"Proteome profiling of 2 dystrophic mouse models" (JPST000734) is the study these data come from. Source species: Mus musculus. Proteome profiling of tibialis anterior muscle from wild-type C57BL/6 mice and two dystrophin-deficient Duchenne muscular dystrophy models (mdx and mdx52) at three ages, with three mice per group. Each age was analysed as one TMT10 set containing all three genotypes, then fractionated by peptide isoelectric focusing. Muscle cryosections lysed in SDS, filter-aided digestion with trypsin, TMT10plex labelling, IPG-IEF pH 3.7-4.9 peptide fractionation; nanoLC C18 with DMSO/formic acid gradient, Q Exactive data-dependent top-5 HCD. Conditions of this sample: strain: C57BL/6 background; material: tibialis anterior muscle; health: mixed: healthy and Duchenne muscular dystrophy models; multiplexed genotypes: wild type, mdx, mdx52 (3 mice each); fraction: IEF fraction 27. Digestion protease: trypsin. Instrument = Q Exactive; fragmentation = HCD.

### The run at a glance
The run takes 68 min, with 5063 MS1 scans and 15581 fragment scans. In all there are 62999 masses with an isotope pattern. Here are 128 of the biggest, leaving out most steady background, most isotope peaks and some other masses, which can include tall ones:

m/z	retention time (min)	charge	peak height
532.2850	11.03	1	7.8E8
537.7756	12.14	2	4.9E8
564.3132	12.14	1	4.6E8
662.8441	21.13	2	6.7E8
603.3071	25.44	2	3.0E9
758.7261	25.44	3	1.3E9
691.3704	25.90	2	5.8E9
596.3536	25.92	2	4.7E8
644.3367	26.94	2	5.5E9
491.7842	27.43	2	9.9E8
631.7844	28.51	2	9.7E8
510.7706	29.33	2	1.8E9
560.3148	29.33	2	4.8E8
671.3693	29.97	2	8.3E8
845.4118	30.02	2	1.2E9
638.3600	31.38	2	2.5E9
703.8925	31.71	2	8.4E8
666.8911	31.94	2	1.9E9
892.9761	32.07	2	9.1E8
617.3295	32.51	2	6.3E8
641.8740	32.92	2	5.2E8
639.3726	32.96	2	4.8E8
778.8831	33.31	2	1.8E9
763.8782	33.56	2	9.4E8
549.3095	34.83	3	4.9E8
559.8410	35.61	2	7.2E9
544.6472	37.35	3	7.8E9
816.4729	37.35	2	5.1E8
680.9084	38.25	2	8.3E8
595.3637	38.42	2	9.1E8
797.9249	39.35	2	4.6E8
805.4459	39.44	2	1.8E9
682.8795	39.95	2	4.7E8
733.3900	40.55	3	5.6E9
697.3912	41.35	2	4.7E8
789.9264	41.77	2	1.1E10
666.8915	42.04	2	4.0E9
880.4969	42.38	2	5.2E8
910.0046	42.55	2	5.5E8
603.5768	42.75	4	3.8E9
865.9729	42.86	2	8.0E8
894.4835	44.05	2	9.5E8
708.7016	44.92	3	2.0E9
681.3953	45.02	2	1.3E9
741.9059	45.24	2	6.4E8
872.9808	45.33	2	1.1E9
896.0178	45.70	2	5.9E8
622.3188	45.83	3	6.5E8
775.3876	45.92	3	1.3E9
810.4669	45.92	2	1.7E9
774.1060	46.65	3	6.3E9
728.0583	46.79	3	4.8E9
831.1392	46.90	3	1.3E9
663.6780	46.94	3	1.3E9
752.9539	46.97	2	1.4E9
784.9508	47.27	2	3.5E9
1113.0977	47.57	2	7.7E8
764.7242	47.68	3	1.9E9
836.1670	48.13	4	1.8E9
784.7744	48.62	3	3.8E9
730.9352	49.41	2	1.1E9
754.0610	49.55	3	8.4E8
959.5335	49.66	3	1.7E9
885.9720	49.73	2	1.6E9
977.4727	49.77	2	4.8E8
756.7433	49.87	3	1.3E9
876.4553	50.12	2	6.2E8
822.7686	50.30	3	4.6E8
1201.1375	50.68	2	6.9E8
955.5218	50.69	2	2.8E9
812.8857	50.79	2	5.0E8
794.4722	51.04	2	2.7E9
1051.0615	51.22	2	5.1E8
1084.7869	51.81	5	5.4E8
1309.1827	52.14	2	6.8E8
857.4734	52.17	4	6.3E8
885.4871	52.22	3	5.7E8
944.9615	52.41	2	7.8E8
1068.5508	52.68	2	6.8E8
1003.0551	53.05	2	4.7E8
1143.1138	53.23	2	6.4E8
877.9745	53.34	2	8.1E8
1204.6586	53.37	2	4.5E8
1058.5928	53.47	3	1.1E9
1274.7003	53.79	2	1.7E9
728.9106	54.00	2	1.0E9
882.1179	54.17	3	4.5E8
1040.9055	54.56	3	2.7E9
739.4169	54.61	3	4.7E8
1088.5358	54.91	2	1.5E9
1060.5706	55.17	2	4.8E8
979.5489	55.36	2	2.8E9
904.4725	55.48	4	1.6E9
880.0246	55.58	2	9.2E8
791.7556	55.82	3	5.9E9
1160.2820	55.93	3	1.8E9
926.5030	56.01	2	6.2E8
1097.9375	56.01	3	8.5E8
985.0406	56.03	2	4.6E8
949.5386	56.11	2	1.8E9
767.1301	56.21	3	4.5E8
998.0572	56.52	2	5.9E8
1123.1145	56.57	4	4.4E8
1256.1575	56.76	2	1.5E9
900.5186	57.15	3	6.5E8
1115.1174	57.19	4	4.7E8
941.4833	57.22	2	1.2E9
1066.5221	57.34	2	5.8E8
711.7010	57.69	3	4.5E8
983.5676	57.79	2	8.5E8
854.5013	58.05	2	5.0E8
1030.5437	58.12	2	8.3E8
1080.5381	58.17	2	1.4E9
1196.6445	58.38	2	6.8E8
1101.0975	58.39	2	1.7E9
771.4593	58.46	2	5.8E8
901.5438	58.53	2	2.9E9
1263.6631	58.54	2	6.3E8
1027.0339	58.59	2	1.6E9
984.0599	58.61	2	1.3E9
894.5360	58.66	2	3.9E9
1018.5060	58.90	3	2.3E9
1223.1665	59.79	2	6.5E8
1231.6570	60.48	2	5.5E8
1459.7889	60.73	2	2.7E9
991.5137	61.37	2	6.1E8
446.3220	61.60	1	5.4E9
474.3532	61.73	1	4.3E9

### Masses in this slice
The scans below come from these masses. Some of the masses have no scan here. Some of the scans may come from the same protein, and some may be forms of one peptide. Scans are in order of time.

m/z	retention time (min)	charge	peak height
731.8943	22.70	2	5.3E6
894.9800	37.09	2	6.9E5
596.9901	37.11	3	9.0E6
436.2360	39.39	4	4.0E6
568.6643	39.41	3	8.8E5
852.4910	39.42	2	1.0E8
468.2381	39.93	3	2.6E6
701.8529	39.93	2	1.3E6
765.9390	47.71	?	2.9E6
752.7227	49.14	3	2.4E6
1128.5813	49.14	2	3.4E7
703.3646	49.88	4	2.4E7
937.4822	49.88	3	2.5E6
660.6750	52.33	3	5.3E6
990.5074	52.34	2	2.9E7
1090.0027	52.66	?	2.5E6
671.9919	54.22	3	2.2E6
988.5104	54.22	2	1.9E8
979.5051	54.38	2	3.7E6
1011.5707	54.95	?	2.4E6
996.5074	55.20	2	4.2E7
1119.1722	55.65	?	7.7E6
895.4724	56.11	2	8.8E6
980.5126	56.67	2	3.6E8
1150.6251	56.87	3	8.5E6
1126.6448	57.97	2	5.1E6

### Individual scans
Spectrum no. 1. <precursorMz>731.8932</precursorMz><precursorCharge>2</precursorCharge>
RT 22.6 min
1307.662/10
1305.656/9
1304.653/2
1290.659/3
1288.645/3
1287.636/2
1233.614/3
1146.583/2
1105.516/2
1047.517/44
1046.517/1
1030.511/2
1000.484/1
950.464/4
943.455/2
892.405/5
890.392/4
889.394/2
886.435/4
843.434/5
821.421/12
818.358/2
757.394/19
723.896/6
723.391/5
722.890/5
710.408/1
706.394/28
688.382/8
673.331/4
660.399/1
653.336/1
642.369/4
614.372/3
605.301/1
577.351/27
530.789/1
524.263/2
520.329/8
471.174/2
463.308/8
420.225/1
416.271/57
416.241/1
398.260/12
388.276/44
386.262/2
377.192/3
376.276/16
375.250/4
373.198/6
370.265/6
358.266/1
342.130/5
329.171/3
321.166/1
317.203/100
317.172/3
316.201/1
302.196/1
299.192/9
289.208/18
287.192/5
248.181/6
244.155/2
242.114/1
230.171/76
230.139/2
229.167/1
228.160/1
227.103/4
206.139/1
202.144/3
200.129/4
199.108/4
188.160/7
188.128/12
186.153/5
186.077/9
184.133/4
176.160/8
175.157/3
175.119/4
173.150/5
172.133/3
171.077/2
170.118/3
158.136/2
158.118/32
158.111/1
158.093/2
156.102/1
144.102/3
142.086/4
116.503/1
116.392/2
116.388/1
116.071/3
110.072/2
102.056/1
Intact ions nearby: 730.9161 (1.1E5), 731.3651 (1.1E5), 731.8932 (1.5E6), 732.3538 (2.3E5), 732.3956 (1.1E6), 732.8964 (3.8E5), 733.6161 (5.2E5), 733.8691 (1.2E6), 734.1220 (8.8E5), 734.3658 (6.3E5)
First choice: (tmt)-SVPEDEGGSK(tmt) - high
Assigned peaks:
317.20	b1
230.17	tag ion
416.27	b2
1047.52	y8
388.28	a2
706.39	y5
577.35	y4
757.39	b5
289.21	a1
376.28	y1
821.42	y6
398.26	b2-H2O
520.33	y3
463.31	y2
688.38	y5-H2O
723.90	prec-H2O++ 2nd isotope
723.39	prec-H2O++ isotope
722.89	prec-H2O++
342.13	internal PED
950.46	y7
642.37	b4
886.44	b6
227.10	internal PE
199.11	internal PE-CO
614.37	a4
524.26	y8++
1146.58	y9
943.46	b7
471.17	internal PEDE
1000.48	b8
358.27	y1-H2O
102.06	E immonium

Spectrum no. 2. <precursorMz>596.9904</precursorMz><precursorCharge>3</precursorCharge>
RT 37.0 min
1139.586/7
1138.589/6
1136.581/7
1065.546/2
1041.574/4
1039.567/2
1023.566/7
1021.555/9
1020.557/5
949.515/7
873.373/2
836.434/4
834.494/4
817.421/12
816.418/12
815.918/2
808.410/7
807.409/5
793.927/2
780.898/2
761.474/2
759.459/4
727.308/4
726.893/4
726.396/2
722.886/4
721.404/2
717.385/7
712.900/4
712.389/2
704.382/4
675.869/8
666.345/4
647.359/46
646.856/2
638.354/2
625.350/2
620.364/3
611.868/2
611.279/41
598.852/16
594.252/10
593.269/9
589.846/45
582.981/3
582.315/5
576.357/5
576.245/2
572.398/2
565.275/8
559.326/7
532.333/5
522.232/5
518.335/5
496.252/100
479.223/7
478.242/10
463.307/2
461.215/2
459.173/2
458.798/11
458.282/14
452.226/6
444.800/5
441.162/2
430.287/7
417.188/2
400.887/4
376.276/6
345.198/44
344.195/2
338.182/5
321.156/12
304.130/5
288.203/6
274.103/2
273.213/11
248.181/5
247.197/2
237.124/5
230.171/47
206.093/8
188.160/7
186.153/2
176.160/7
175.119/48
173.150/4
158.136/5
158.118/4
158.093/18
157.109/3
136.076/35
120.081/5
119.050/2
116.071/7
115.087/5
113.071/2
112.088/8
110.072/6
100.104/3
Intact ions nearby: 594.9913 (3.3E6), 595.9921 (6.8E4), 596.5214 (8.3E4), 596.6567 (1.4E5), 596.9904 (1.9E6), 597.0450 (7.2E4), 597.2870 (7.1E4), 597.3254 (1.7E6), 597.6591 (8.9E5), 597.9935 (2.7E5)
First choice: (tmt)-DITK(tmt)FDDGTYR - high
Assigned peaks:
496.25	y4
175.12	y1
230.17	tag ion
647.36	b7++
589.85	b6++
345.20	b1
611.28	y5
136.08	Y immonium
158.09	y1-NH3
458.28	b2
321.16	y2-NH3
458.80	b4++
478.24	y4-H2O
594.25	y5-NH3
593.27	y5-H2O
675.87	b8++
112.09	R-NH3 immonium
559.33	b3
717.39	b9-H2O++
430.29	a2
479.22	y4-NH3
120.08	F immonium
338.18	y2
532.33	b5++
722.89	y10++
666.35	y9++
157.11	y1-H2O
620.36	internal K(tmt)FD
638.35	b7-H2O++
873.37	y7
721.40	internal TK(tmt)FD
726.40	b9++
274.10	internal DGT
572.40	internal ITK(tmt)

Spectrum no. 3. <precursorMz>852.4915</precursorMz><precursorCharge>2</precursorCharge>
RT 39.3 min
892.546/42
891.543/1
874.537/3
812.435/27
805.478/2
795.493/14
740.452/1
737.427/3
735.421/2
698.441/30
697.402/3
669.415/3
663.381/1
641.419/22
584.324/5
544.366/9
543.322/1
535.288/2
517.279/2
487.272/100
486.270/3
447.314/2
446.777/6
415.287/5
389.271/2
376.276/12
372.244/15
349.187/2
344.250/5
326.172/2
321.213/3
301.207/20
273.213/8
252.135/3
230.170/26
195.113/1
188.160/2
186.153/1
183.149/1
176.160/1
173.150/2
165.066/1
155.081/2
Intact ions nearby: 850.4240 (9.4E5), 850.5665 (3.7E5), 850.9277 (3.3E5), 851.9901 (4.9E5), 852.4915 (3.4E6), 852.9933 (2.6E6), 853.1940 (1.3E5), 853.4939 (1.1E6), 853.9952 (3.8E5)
First choice: (tmt)-AADPIDPPGPPAK(tmt) - high
Assigned peaks:
487.27	b3
892.55	y7
698.44	y5
812.44	b6
230.17	tag ion
641.42	y4
301.21	b1
372.24	b2
795.49	y6
376.28	y1
544.37	y3
273.21	a1
446.78	y7++
344.25	a2
584.32	b4
669.42	a5
697.40	b5
252.14	internal PPG
155.08	internal PG
517.28	internal PPGPPA
447.31	y2
326.17	internal DPI
349.19	internal PPGP
195.11	internal PP

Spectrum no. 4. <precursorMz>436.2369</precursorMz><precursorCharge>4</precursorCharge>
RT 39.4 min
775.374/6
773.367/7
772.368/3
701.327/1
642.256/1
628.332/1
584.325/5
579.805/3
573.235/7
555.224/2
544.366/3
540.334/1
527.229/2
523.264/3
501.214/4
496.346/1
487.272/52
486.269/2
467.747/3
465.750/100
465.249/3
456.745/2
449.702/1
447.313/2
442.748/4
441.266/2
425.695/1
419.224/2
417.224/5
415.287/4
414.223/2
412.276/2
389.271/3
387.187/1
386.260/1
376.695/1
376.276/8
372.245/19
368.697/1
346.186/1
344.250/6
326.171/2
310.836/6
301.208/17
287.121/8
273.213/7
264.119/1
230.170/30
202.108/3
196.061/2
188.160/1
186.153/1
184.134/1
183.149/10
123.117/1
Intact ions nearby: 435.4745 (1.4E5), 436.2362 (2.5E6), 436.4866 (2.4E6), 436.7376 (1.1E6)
First choice: no confident match

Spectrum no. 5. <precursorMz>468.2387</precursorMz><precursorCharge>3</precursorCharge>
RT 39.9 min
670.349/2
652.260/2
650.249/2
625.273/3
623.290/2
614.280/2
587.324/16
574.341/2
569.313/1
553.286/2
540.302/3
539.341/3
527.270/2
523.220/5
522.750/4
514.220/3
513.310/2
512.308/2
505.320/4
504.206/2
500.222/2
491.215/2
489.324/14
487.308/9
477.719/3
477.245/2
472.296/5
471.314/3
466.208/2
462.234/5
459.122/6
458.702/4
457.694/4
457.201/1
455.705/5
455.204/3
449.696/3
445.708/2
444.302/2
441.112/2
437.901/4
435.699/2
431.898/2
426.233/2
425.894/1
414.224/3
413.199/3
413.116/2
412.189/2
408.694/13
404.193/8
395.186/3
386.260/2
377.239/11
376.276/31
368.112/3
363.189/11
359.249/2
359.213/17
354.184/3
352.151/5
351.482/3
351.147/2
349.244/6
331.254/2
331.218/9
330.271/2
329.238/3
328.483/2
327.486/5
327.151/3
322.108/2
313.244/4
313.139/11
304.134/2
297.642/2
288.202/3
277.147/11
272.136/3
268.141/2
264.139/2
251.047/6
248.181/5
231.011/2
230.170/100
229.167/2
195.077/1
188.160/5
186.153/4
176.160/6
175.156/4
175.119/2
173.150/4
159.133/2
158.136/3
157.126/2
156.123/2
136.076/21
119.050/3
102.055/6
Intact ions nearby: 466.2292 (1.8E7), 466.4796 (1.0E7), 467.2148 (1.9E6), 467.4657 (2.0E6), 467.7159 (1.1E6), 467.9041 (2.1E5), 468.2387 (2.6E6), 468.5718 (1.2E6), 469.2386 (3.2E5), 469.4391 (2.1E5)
First choice: (tmt)-ELDLC(cam)EK(tmt) + a calcium ion in place of two protons (+37.947 Da) (site open) - fairly high
Assigned peaks:
230.17	tag ion
376.28	y1
359.21	b1
587.32	b3
408.69	y4++
331.22	a1
102.06	E immonium
352.15	y3++
462.23	prec-H2O+++
472.30	b2
457.69	y5-NH3++
522.75	y6++
272.14	y2++
444.30	a2
441.11	internal LC(cam)E(ca)
359.25	y1-NH3
466.21	y5++
569.31	b3-H2O
457.20	y5-H2O++

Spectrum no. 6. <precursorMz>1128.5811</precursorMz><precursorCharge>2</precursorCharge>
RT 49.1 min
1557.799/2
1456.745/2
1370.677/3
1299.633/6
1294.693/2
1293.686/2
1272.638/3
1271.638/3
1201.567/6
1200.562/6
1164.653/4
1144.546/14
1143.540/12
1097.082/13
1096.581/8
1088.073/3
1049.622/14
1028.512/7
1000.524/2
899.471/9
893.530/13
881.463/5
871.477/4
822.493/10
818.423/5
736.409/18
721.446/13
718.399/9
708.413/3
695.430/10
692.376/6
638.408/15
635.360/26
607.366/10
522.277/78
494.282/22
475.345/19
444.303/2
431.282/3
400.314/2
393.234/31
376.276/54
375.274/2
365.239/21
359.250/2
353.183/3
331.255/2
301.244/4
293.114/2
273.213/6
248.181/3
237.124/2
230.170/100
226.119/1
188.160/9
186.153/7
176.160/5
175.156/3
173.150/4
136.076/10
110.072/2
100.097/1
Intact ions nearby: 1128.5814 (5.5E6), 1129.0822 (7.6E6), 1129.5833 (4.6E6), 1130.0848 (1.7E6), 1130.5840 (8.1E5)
First choice: (tmt)-YEITYEDGVATM(ox)YVK(tmt) - high
Assigned peaks:
230.17	tag ion
522.28	b2
376.28	y1
393.23	b1
635.36	b3
494.28	a2
365.24	a1
475.35	y2
736.41	b4
638.41	y3
1049.62	y8-CH4SO
1144.55	b7 isotope
893.53	y6-CH4SO
1097.08	prec-CH4SO++ isotope
721.45	y4-CH4SO
1143.54	b7
607.37	a3
822.49	y5-CH4SO
136.08	Y immonium
718.40	b4-H2O
899.47	b5
1096.58	prec-CH4SO++
1028.51	b6
1201.57	b8 isotope
1200.56	b8
1299.63	b9
881.46	b5-H2O
871.48	a5
1164.65	y9-CH4SO
1272.64	a9 isotope
1370.68	b10
1271.64	a9
708.41	a4
1456.75	y11-CH4SO
359.25	y1-NH3
293.11	internal YE
1294.69	y10-CH4SO isotope
1293.69	y10-CH4SO
1000.52	a6
1557.80	y12-CH4SO

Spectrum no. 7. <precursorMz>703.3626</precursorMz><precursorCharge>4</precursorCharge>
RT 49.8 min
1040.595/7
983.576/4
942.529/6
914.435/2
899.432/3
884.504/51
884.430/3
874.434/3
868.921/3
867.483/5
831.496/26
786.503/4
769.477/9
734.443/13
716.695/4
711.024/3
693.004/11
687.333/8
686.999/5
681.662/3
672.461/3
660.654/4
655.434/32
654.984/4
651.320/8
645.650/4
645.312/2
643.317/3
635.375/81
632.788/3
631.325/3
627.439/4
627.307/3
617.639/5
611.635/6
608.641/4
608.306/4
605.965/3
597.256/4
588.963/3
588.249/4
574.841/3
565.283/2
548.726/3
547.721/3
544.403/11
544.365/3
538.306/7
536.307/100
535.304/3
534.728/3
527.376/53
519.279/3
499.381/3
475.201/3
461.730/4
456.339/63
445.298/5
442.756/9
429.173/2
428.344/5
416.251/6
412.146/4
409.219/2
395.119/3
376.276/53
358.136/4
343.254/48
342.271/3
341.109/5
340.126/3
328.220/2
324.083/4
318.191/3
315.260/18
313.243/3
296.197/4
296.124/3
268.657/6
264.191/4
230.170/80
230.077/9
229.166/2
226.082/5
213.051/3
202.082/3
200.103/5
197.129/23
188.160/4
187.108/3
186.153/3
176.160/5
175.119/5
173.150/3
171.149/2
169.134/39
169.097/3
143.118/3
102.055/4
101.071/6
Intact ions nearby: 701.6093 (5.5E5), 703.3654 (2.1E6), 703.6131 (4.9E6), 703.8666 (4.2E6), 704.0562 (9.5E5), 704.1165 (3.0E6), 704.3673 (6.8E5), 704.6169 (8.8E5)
First choice: (tmt)-IIAQNDVGLSETSPASEPVVC(cam)K(tmt) plus a calcium ion in place of two protons (+37.947 Da), site not determined - fairly high
Assigned peaks:
536.31	y2
635.38	y3
230.17	tag ion
456.34	b2
376.28	y1
527.38	b3
884.50	b6
343.25	b1
169.13	internal PV-CO
655.43	b4
831.50	y5
197.13	internal PV
315.26	a1
734.44	y4
230.08	internal ND
769.48	b5
1040.60	b8
268.66	y2++
101.07	Q immonium
416.25	y5++
867.48	b6-NH3
428.34	a2
200.10	internal AQ
627.44	a4
296.20	internal PVV
102.06	E immonium
983.58	b7
358.14	internal QND
627.31	y9++
519.28	y2-NH3
318.19	y3++
499.38	a3
202.08	internal ND-CO
169.10	internal PA
914.44	y15++
429.17	internal AQND

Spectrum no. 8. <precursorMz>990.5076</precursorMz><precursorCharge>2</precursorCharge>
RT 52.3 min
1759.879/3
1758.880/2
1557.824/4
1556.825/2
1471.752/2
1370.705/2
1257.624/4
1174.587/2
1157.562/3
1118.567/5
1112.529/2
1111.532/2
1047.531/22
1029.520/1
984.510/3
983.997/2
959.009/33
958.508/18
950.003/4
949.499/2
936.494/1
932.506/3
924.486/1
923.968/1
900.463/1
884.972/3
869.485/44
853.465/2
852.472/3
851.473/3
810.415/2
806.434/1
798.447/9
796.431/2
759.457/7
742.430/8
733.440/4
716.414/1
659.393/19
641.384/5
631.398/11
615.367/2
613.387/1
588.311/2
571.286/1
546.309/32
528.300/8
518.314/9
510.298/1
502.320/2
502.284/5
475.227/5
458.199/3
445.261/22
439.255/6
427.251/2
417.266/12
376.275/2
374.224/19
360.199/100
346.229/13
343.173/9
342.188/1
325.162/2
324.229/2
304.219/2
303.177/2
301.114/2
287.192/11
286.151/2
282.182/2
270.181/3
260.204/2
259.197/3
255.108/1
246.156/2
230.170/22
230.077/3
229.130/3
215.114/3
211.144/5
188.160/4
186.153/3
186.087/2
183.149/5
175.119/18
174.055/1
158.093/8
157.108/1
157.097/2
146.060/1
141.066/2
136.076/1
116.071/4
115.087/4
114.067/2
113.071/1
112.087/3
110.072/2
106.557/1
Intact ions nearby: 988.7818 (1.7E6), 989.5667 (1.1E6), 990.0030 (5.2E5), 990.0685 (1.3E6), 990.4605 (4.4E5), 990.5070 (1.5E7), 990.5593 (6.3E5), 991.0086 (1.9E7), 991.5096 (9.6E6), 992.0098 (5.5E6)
First choice: (tmt)-GSATLM(ox)W(kyn)DAPLLDGGAR - fairly high
Assigned peaks:
360.20	y4
869.49	y9
959.01	prec-CH4SO++ isotope
546.31	b4
445.26	b3
230.17	tag ion
1047.53	b8-CH4SO
659.39	b5
374.22	b2
958.51	prec-CH4SO++
175.12	y1
346.23	a2
417.27	a3
287.19	b1
631.40	a5
518.31	a4
343.17	y4-NH3
798.45	y8
528.30	b4-H2O
742.43	b6-CH4SO
158.09	y1-NH3
439.26	internal PLLD
183.15	internal PL-CO
211.14	internal PL
641.38	b5-H2O
475.23	y5
1118.57	b9-CH4SO
1257.62	y12-CH4SO
1557.82	b13-CH4SO isotope
1157.56	y11-NH3
259.20	a1
932.51	b7-CH4SO
229.13	y2-NH3
112.09	R-NH3 immonium
984.51	y10
458.20	y5-NH3
851.47	y9-H2O
230.08	internal DGG
1556.83	b13-CH4SO
588.31	y6
286.15	y3-NH3
1174.59	y11
301.11	internal DGGA
427.25	b3-H2O
1370.71	y13-CH4SO
324.23	internal PLL
303.18	y3
1112.53	b8 isotope
282.18	internal APL
1111.53	b8
246.16	y2
186.09	internal GGA
1471.75	y14-CH4SO
571.29	y6-NH3
342.19	y4-H2O
157.11	y1-H2O
806.43	b6

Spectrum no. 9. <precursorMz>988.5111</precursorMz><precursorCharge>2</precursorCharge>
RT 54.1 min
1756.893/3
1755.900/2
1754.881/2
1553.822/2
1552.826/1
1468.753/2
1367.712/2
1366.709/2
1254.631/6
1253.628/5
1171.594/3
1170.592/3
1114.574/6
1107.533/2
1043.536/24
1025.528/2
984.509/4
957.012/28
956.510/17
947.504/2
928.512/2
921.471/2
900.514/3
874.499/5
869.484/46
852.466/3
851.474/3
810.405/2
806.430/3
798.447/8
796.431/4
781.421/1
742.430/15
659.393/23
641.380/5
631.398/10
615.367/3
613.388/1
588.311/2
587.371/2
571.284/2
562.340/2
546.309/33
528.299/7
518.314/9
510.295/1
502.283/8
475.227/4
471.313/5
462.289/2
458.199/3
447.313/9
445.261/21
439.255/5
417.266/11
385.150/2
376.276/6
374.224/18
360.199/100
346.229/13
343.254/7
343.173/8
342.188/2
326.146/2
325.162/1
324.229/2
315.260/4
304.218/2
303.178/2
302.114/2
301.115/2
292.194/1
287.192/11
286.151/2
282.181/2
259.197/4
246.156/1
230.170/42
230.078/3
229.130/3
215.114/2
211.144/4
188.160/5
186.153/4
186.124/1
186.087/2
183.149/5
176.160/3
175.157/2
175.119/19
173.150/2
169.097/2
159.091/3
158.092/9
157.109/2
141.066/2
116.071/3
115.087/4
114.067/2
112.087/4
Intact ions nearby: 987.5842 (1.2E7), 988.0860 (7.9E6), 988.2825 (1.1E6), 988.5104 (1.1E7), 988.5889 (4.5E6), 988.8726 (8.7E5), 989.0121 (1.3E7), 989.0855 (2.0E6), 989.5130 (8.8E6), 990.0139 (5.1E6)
Against scan 8, the neutral mass is about 3.99 Da lighter. The peaks in common include scan 8's y2, y3, y4, y5, y6, y8, y9 and y10. Shifted by that mass: scan 8's b8 to 1107.53, y11 to 1170.59.
First choice: (tmt)-GSATLM(ox)WDAPLLDGGAR - high
Assigned peaks:
360.20	y4
869.48	y9
230.17	tag ion
546.31	b4
957.01	prec-CH4SO++ isotope
1043.54	b8-CH4SO
659.39	b5
445.26	b3
175.12	y1
374.22	b2
956.51	prec-CH4SO++
742.43	b6-CH4SO
346.23	a2
287.19	b1
417.27	a3
631.40	a5
158.09	y1-NH3
518.31	a4
798.45	y8
343.17	y4-NH3
528.30	b4-H2O
1114.57	b9-CH4SO
1254.63	y12-CH4SO isotope
439.26	internal PLLD
641.38	b5-H2O
1253.63	y12-CH4SO
183.15	internal PL-CO
211.14	internal PL
475.23	y5
984.51	y10
259.20	a1
112.09	R-NH3 immonium
1171.59	y11 isotope
851.47	y9-H2O
852.47	y9-NH3
229.13	y2-NH3
1170.59	y11
230.08	internal DGG
806.43	b6
458.20	y5-NH3
159.09	W immonium
928.51	b7-CH4SO
1553.82	b13-CH4SO isotope
301.12	internal DGGA
588.31	y6
303.18	y3
1367.71	y13-CH4SO isotope
302.11	internal WD
1107.53	b8
286.15	y3-NH3
1366.71	y13-CH4SO
324.23	internal PLL
342.19	y4-H2O
186.09	internal GGA
571.28	y6-NH3
282.18	internal APL
169.10	internal AP
157.11	y1-H2O
1552.83	b13-CH4SO
781.42	y8-NH3
246.16	y2

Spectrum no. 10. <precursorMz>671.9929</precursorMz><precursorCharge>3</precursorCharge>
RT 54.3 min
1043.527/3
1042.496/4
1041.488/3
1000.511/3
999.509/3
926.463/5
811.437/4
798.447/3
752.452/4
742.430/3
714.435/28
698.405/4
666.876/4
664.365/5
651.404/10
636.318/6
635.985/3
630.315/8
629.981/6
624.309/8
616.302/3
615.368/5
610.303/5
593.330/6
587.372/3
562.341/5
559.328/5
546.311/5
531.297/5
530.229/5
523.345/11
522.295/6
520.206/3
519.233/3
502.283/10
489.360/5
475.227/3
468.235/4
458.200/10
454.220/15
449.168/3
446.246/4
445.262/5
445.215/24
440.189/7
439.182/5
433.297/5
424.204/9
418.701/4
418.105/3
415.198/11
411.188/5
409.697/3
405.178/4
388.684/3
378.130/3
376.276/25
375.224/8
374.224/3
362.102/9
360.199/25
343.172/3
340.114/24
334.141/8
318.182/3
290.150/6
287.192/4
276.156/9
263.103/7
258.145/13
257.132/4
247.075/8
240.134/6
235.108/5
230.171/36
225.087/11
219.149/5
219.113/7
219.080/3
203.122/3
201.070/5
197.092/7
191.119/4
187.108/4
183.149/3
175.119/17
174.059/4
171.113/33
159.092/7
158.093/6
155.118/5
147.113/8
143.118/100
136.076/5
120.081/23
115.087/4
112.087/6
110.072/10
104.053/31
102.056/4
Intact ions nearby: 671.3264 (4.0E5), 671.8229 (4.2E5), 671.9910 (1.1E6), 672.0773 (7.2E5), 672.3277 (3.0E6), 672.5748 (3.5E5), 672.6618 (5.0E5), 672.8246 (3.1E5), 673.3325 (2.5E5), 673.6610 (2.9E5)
Relative to scan 9, this peptide measures about 37.95 Da heavier. The peaks in common include scan 9's b1, b2, b3, b4, y1 and y4.
First choice: (tmt)-GSATLM(ox)WDAPLLDGGAR with a calcium ion in place of two protons (+37.947 Da) (unlocalised) - medium / (tmt)-GSATLMW(ox)DAPLLDGGAR with a calcium ion in place of two protons (+37.947 Da) (unlocalised) - very low
The peaks do not settle the modification site.
Assigned peaks (top candidate):
230.17	tag ion
104.05	M immonium
360.20	y4
445.22	y9-H2O++
175.12	y1
454.22	y9++
159.09	W immonium
112.09	R-NH3 immonium
158.09	y1-NH3
546.31	b4
445.26	b3
287.19	b1
418.70	y8++
409.70	y8-H2O++
374.22	b2
343.17	y4-NH3
742.43	b6-CH4SO

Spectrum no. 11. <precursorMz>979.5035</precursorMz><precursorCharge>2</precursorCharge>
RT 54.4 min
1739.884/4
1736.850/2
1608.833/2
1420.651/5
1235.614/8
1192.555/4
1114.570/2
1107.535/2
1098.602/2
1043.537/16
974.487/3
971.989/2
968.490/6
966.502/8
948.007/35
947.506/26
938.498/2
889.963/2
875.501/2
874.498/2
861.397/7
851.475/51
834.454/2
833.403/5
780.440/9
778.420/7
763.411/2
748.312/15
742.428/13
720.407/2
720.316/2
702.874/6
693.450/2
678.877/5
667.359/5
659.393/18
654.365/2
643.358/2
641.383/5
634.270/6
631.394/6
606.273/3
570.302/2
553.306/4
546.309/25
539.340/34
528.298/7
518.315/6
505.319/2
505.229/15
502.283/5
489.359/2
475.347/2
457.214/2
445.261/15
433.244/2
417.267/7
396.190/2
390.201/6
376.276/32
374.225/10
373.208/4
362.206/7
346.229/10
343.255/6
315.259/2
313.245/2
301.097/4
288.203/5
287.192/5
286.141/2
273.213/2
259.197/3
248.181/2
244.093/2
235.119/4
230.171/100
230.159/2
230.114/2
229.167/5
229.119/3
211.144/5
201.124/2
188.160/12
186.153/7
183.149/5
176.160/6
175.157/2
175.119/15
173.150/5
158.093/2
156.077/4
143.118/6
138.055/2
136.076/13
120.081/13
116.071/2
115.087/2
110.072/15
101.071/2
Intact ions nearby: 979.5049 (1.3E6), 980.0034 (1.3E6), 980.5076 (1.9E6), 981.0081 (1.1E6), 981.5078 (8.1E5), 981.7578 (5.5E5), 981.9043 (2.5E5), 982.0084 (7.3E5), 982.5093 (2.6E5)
Compared with scan 9, the neutral mass is about 18.02 Da lighter. Recurring here: scan 9's b1, b2, b3, b4, b5, b8 and y1. Shifted by that mass: that scan's y5 to 457.21, y6 to 570.30, y8 to 780.44, y9 to 851.48, y10 to 966.50.
First choice: (tmt)-GSATLM(ox)WDAPLLD(-h2o)GGAR - medium / (tmt)-GSATLMW(ox)DAPLLD(-h2o)GGAR - very low
The peaks do not settle the modification site.
Assigned peaks (top candidate):
230.17	tag ion
851.48	y9
948.01	prec-CH4SO++ isotope
947.51	prec-CH4SO++
546.31	b4
659.39	b5
1043.54	b8-CH4SO
445.26	b3
175.12	y1
742.43	b6-CH4SO
374.23	b2
346.23	a2
780.44	y8
966.50	y10
1235.61	y12-CH4SO
417.27	a3
528.30	b4-H2O
518.32	a4
631.39	a5
287.19	b1
641.38	b5-H2O
373.21	internal SATL
259.20	a1
763.41	y8-NH3
158.09	y1-NH3
834.45	y9-NH3
1114.57	b9-CH4SO
457.21	y5
570.30	y6
1107.54	b8

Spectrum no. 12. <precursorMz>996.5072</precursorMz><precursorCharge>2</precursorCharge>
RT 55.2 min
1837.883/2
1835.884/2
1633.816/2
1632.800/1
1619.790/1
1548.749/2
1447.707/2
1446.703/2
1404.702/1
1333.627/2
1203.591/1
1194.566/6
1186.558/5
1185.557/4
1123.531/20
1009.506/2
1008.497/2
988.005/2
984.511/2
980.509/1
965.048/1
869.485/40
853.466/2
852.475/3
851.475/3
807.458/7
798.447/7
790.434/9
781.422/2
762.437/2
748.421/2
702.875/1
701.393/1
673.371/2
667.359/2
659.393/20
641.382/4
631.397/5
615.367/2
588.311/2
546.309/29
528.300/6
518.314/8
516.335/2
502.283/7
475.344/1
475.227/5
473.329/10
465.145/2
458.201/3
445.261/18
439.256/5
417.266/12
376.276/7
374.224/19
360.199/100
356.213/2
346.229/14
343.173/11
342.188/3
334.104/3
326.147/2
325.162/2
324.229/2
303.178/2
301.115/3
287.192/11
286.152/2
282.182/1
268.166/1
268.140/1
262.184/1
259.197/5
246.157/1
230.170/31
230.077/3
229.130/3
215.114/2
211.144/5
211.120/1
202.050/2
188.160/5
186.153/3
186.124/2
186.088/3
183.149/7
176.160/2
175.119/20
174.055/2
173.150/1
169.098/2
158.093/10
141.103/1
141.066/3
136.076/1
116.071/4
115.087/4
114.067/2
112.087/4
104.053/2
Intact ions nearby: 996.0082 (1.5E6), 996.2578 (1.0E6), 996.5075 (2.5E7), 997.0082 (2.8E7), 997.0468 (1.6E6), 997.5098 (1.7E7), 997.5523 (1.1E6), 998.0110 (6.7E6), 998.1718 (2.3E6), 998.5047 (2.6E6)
Relative to scan 9, the neutral mass is about 15.99 Da heavier. Shared peaks include scan 9's y2, y3, y4, y5, y6, y8, y9 and y10. Moved by the same mass: that scan's b8 to 1123.53.
First choice: (tmt)-GSATLMW(diox)DAPLLDGGAR - fairly high
Assigned peaks:
360.20	y4
869.49	y9
230.17	tag ion
546.31	b4
1123.53	b8
659.39	b5
175.12	y1
374.22	b2
445.26	b3
346.23	a2
417.27	a3
287.19	b1
343.17	y4-NH3
158.09	y1-NH3
790.43	b6
518.31	a4
798.45	y8
183.15	internal PL-CO
1194.57	b9
528.30	b4-H2O
631.40	a5
475.23	y5
439.26	internal PLLD
211.14	internal PL
259.20	a1
1186.56	y11-NH3 isotope
641.38	b5-H2O
112.09	R-NH3 immonium
1185.56	y11-NH3
229.13	y2-NH3
458.20	y5-NH3
230.08	internal DGG
851.48	y9-H2O
186.09	internal GGA
301.12	internal DGGA
334.10	internal W(diox)D
342.19	y4-H2O
1333.63	y12
286.15	y3-NH3
984.51	y10
1009.51	b7 isotope
303.18	y3
1008.50	b7
781.42	y8-NH3
465.15	internal MW(diox)D
762.44	a6
104.05	M immonium
1447.71	y13 isotope
324.23	internal PLL
588.31	y6
169.10	internal AP
356.21	b2-H2O
1446.70	y13
980.51	a7
1404.70	b11
282.18	internal APL
246.16	y2
141.10	internal AP-CO
701.39	y7

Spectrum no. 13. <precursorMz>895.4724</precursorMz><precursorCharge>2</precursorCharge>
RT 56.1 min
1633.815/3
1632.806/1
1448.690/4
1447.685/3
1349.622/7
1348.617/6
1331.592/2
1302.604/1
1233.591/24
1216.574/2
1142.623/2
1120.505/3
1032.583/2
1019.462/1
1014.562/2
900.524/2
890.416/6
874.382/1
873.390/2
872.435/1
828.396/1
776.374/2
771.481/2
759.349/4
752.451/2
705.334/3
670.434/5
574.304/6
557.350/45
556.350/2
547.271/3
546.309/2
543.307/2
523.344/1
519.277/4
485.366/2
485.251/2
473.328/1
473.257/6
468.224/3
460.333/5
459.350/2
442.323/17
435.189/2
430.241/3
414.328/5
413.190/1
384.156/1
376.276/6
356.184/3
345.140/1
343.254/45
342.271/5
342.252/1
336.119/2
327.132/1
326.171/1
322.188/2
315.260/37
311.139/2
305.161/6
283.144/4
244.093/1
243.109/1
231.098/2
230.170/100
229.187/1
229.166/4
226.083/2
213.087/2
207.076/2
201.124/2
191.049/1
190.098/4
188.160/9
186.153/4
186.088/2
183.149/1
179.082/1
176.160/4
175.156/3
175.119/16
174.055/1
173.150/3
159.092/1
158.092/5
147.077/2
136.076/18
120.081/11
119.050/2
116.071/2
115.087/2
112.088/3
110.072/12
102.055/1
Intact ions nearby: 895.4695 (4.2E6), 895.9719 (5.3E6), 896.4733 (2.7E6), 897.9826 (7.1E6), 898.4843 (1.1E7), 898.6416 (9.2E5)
First choice: (tmt)-IVN(deam)LTENAGYYFR - high
Assigned peaks:
230.17	tag ion
557.35	b3
343.25	b1
315.26	a1
1233.59	y10
136.08	Y immonium
442.32	b2
175.12	y1
120.08	F immonium
1349.62	y11 isotope
1348.62	y11
890.42	y7
305.16	y2-NH3
670.43	b4
158.09	y1-NH3
414.33	a2
283.14	internal YF-CO
759.35	y6-NH3
1448.69	y12 isotope
1120.51	y9
468.22	y3-NH3
705.33	y5
112.09	R-NH3 immonium
1447.69	y12
1331.59	y11-NH3
1142.62	b9
900.52	b6
776.37	y6
322.19	y2
1216.57	y10-NH3
186.09	internal NA
226.08	internal EN-H2O
771.48	b5
213.09	internal TE-H2O
311.14	internal YF
873.39	y7-NH3
231.10	internal TE
1014.56	b7
485.25	y3
1019.46	y8
327.13	internal YY
243.11	internal NAG
102.06	E immonium
345.14	internal TEN
384.16	internal GYY
244.09	internal EN

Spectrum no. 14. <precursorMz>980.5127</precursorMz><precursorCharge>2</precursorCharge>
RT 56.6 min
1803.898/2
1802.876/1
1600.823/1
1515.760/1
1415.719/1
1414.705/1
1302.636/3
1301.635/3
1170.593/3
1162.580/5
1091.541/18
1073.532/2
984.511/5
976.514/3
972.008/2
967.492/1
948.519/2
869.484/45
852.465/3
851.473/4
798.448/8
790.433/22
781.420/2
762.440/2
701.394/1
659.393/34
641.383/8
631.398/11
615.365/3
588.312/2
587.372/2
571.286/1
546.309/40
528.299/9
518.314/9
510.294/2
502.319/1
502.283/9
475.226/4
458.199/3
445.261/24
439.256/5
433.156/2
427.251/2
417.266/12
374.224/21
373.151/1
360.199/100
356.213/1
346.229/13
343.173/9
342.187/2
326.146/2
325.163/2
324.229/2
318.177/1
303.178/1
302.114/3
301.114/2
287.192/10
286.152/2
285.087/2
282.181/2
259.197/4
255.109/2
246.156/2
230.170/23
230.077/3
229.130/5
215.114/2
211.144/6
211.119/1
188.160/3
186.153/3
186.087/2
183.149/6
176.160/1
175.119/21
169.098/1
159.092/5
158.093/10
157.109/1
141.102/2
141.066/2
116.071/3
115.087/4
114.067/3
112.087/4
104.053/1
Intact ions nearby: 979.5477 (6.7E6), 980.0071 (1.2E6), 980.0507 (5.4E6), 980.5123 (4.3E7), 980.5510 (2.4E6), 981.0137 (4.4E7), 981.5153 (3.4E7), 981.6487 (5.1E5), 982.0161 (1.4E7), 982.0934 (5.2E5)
Against scan 9, the neutral mass is about 16.00 Da lighter. Shared peaks include scan 9's y3, y4, y5, y6, y8, y9, y10 and y11. Shifted by that mass: that scan's b6 to 790.43, b8 to 1091.54.
First choice: (tmt)-GSATLMWDAPLLDGGAR - high
Assigned peaks:
360.20	y4
869.48	y9
546.31	b4
659.39	b5
445.26	b3
230.17	tag ion
790.43	b6
175.12	y1
374.22	b2
1091.54	b8
346.23	a2
417.27	a3
631.40	a5
287.19	b1
158.09	y1-NH3
518.31	a4
343.17	y4-NH3
528.30	b4-H2O
641.38	b5-H2O
798.45	y8
183.15	internal PL-CO
211.14	internal PL
439.26	internal PLLD
159.09	W immonium
984.51	y10
1162.58	b9
229.13	y2-NH3
259.20	a1
475.23	y5
851.47	y9-H2O
112.09	R-NH3 immonium
302.11	internal WD
458.20	y5-NH3
852.47	y9-NH3
1170.59	y11
230.08	internal DGG
976.51	b7
1302.64	y12 isotope
1301.64	y12
324.23	internal PLL
301.11	internal DGGA
762.44	a6
286.15	y3-NH3
948.52	a7
186.09	internal GGA
342.19	y4-H2O
781.42	y8-NH3
588.31	y6
433.16	internal MWD
427.25	b3-H2O
246.16	y2
282.18	internal APL
141.10	internal AP-CO
1073.53	b8-H2O
701.39	y7
373.15	internal WDA
1600.82	b13
1415.72	y13 isotope
169.10	internal AP
571.29	y6-NH3
1414.71	y13
157.11	y1-H2O
303.18	y3
356.21	b2-H2O
967.49	y10-NH3
104.05	M immonium
1515.76	y14

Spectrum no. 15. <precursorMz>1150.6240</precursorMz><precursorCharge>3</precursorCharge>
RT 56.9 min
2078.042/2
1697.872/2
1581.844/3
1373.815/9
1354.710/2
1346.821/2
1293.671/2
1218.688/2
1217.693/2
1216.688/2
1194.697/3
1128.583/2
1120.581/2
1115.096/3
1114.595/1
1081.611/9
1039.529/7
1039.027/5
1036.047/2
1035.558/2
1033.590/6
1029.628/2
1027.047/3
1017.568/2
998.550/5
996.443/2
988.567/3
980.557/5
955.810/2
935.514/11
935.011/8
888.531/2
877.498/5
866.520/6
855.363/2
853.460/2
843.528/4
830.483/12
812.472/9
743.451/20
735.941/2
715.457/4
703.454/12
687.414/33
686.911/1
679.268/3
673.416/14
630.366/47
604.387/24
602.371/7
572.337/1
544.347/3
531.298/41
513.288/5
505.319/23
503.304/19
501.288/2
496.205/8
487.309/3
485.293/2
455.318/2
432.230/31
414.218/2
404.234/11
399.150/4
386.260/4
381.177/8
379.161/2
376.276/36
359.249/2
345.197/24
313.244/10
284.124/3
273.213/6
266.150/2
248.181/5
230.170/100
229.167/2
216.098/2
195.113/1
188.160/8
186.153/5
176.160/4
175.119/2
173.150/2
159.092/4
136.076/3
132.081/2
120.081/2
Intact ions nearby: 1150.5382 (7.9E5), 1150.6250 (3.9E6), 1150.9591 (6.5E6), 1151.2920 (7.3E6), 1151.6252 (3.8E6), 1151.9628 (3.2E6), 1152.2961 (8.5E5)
First choice: (tmt)-N(deam)SVVISWK(tmt)PPADDGGSWITNYVVEK(tmt) - high
Assigned peaks:
230.17	tag ion
630.37	b4
531.30	b3
376.28	y1
687.41	b8++
432.23	b2
345.20	b1
604.39	y3
505.32	y2
743.45	b5
503.30	a3
830.48	b6
703.45	y4
935.51	b13++ isotope
404.23	a2
1373.82	b8
1081.61	y7
812.47	b6-H2O
381.18	internal PPAD
496.21	internal PPADD
935.01	b13++
602.37	a4
1039.53	y17++ isotope
866.52	y5
877.50	b12++
980.56	y6
513.29	b3-H2O
998.55	b7-H2O
1039.03	y17++
159.09	W immonium
715.46	a5
399.15	internal PADD
284.12	internal PAD
1581.84	y12
544.35	internal WK(tmt)
1194.70	y8
487.31	y2-H2O
136.08	Y immonium
455.32	internal K(tmt)P
1035.56	b16++
379.16	internal TNY
216.10	internal TN
414.22	b2-H2O
1128.58	b17++
359.25	y1-NH3
266.15	internal PPA
735.94	b9++
195.11	internal PP

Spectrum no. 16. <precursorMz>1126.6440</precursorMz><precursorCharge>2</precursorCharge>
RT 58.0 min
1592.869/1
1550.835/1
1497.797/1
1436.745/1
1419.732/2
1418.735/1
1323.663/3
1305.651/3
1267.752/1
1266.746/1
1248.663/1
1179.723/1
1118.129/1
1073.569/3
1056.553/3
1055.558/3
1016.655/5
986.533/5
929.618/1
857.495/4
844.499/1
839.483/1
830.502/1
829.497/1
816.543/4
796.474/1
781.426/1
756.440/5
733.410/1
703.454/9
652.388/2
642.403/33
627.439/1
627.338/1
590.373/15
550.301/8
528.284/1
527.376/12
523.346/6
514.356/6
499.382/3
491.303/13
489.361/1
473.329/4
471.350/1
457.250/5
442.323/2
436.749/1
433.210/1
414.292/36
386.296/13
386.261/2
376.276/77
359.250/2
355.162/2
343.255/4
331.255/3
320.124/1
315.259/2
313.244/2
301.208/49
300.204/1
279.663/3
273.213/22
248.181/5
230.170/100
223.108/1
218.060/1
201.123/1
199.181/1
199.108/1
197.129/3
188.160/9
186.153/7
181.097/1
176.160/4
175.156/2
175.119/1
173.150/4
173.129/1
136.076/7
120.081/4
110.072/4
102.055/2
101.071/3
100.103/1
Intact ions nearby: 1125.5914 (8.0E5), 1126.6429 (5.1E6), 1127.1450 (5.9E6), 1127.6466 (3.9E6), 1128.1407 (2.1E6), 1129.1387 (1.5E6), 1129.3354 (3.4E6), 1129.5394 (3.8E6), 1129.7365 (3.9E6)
First choice: (tmt)-AIIDNTESYSLLIVDK(tmt) - high
Assigned peaks:
230.17	tag ion
376.28	y1
301.21	b1
414.29	b2
642.40	b4
273.21	a1
590.37	y3
386.30	a2
491.30	y2
527.38	b3
703.45	y4
136.08	Y immonium
756.44	b5
986.53	b7
1016.66	y7
816.54	y5
857.50	b6
1056.55	b8-NH3
1073.57	b8
1305.65	b10-H2O
1323.66	b10
1055.56	b8-H2O
499.38	a3
359.25	y1-NH3
1419.73	b11-NH3
102.06	E immonium
1267.75	y9 isotope
839.48	b6-H2O
201.12	internal SL
1592.87	y12-H2O
1118.13	prec-NH3++
1179.72	y8
1266.75	y9
1436.75	b11
830.50	a6 isotope
829.50	a6
929.62	y6
1418.74	b11-H2O
173.13	internal SL-CO

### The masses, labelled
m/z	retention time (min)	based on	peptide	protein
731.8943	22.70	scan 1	(tmt)-SVPEDEGGSK(tmt)	Ttn
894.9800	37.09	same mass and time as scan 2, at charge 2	(tmt)-DITK(tmt)FDDGTYR	Ttn
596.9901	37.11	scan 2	(tmt)-DITK(tmt)FDDGTYR	Ttn
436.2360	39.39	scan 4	no label	-
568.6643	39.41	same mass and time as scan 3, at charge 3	(tmt)-AADPIDPPGPPAK(tmt)	Ttn
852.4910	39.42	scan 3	(tmt)-AADPIDPPGPPAK(tmt)	Ttn
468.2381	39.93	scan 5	(tmt)-ELDLC(cam)EK(tmt) and a calcium ion in place of two protons (+37.947 Da), position not fixed by the fragments	Ttn
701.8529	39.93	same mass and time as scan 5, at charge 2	(tmt)-ELDLC(cam)EK(tmt) + a calcium ion in place of two protons (+37.947 Da) (site open)	Ttn
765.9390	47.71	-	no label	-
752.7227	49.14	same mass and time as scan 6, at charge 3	(tmt)-YEITYEDGVATM(ox)YVK(tmt)	Ttn
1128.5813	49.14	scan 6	(tmt)-YEITYEDGVATM(ox)YVK(tmt)	Ttn
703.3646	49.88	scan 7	(tmt)-IIAQNDVGLSETSPASEPVVC(cam)K(tmt) with a calcium ion in place of two protons (+37.947 Da) (unlocalised)	Ttn
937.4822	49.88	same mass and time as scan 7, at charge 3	(tmt)-IIAQNDVGLSETSPASEPVVC(cam)K(tmt) with a calcium ion in place of two protons (+37.947 Da) (unlocalised)	Ttn
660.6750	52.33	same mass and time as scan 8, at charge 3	(tmt)-GSATLM(ox)W(kyn)DAPLLDGGAR	Ttn
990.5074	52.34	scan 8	(tmt)-GSATLM(ox)W(kyn)DAPLLDGGAR	Ttn
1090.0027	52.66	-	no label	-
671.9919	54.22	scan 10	(tmt)-GSATLM(ox)WDAPLLDGGAR with a calcium ion in place of two protons (+37.947 Da); the site is not settled (site uncertain)	Ttn
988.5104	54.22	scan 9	(tmt)-GSATLM(ox)WDAPLLDGGAR	Ttn
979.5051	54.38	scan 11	(tmt)-GSATLM(ox)WDAPLLD(-h2o)GGAR (site uncertain)	Ttn
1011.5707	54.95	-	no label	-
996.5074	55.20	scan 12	(tmt)-GSATLMW(diox)DAPLLDGGAR	Ttn
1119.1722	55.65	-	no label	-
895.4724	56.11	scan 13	(tmt)-IVN(deam)LTENAGYYFR	Ttn
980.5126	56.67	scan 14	(tmt)-GSATLMWDAPLLDGGAR	Ttn
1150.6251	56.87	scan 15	(tmt)-N(deam)SVVISWK(tmt)PPADDGGSWITNYVVEK(tmt)	Ttn
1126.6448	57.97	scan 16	(tmt)-AIIDNTESYSLLIVDK(tmt)	Ttn

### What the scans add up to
- Scans 1, 2, 3, 5, 6, 7, 8, 9, 10, 11, 12, 13, 14, 15 and 16: 10 peptides of Titin (Ttn, A2ASS6). These scans cover residues 28949-28961, 30252-30268, 30876-30882, 31280-31295, 31843-31852, 32193-32214, 32527-32551, 32574-32586 and 33404-33429 of its 35213 residues.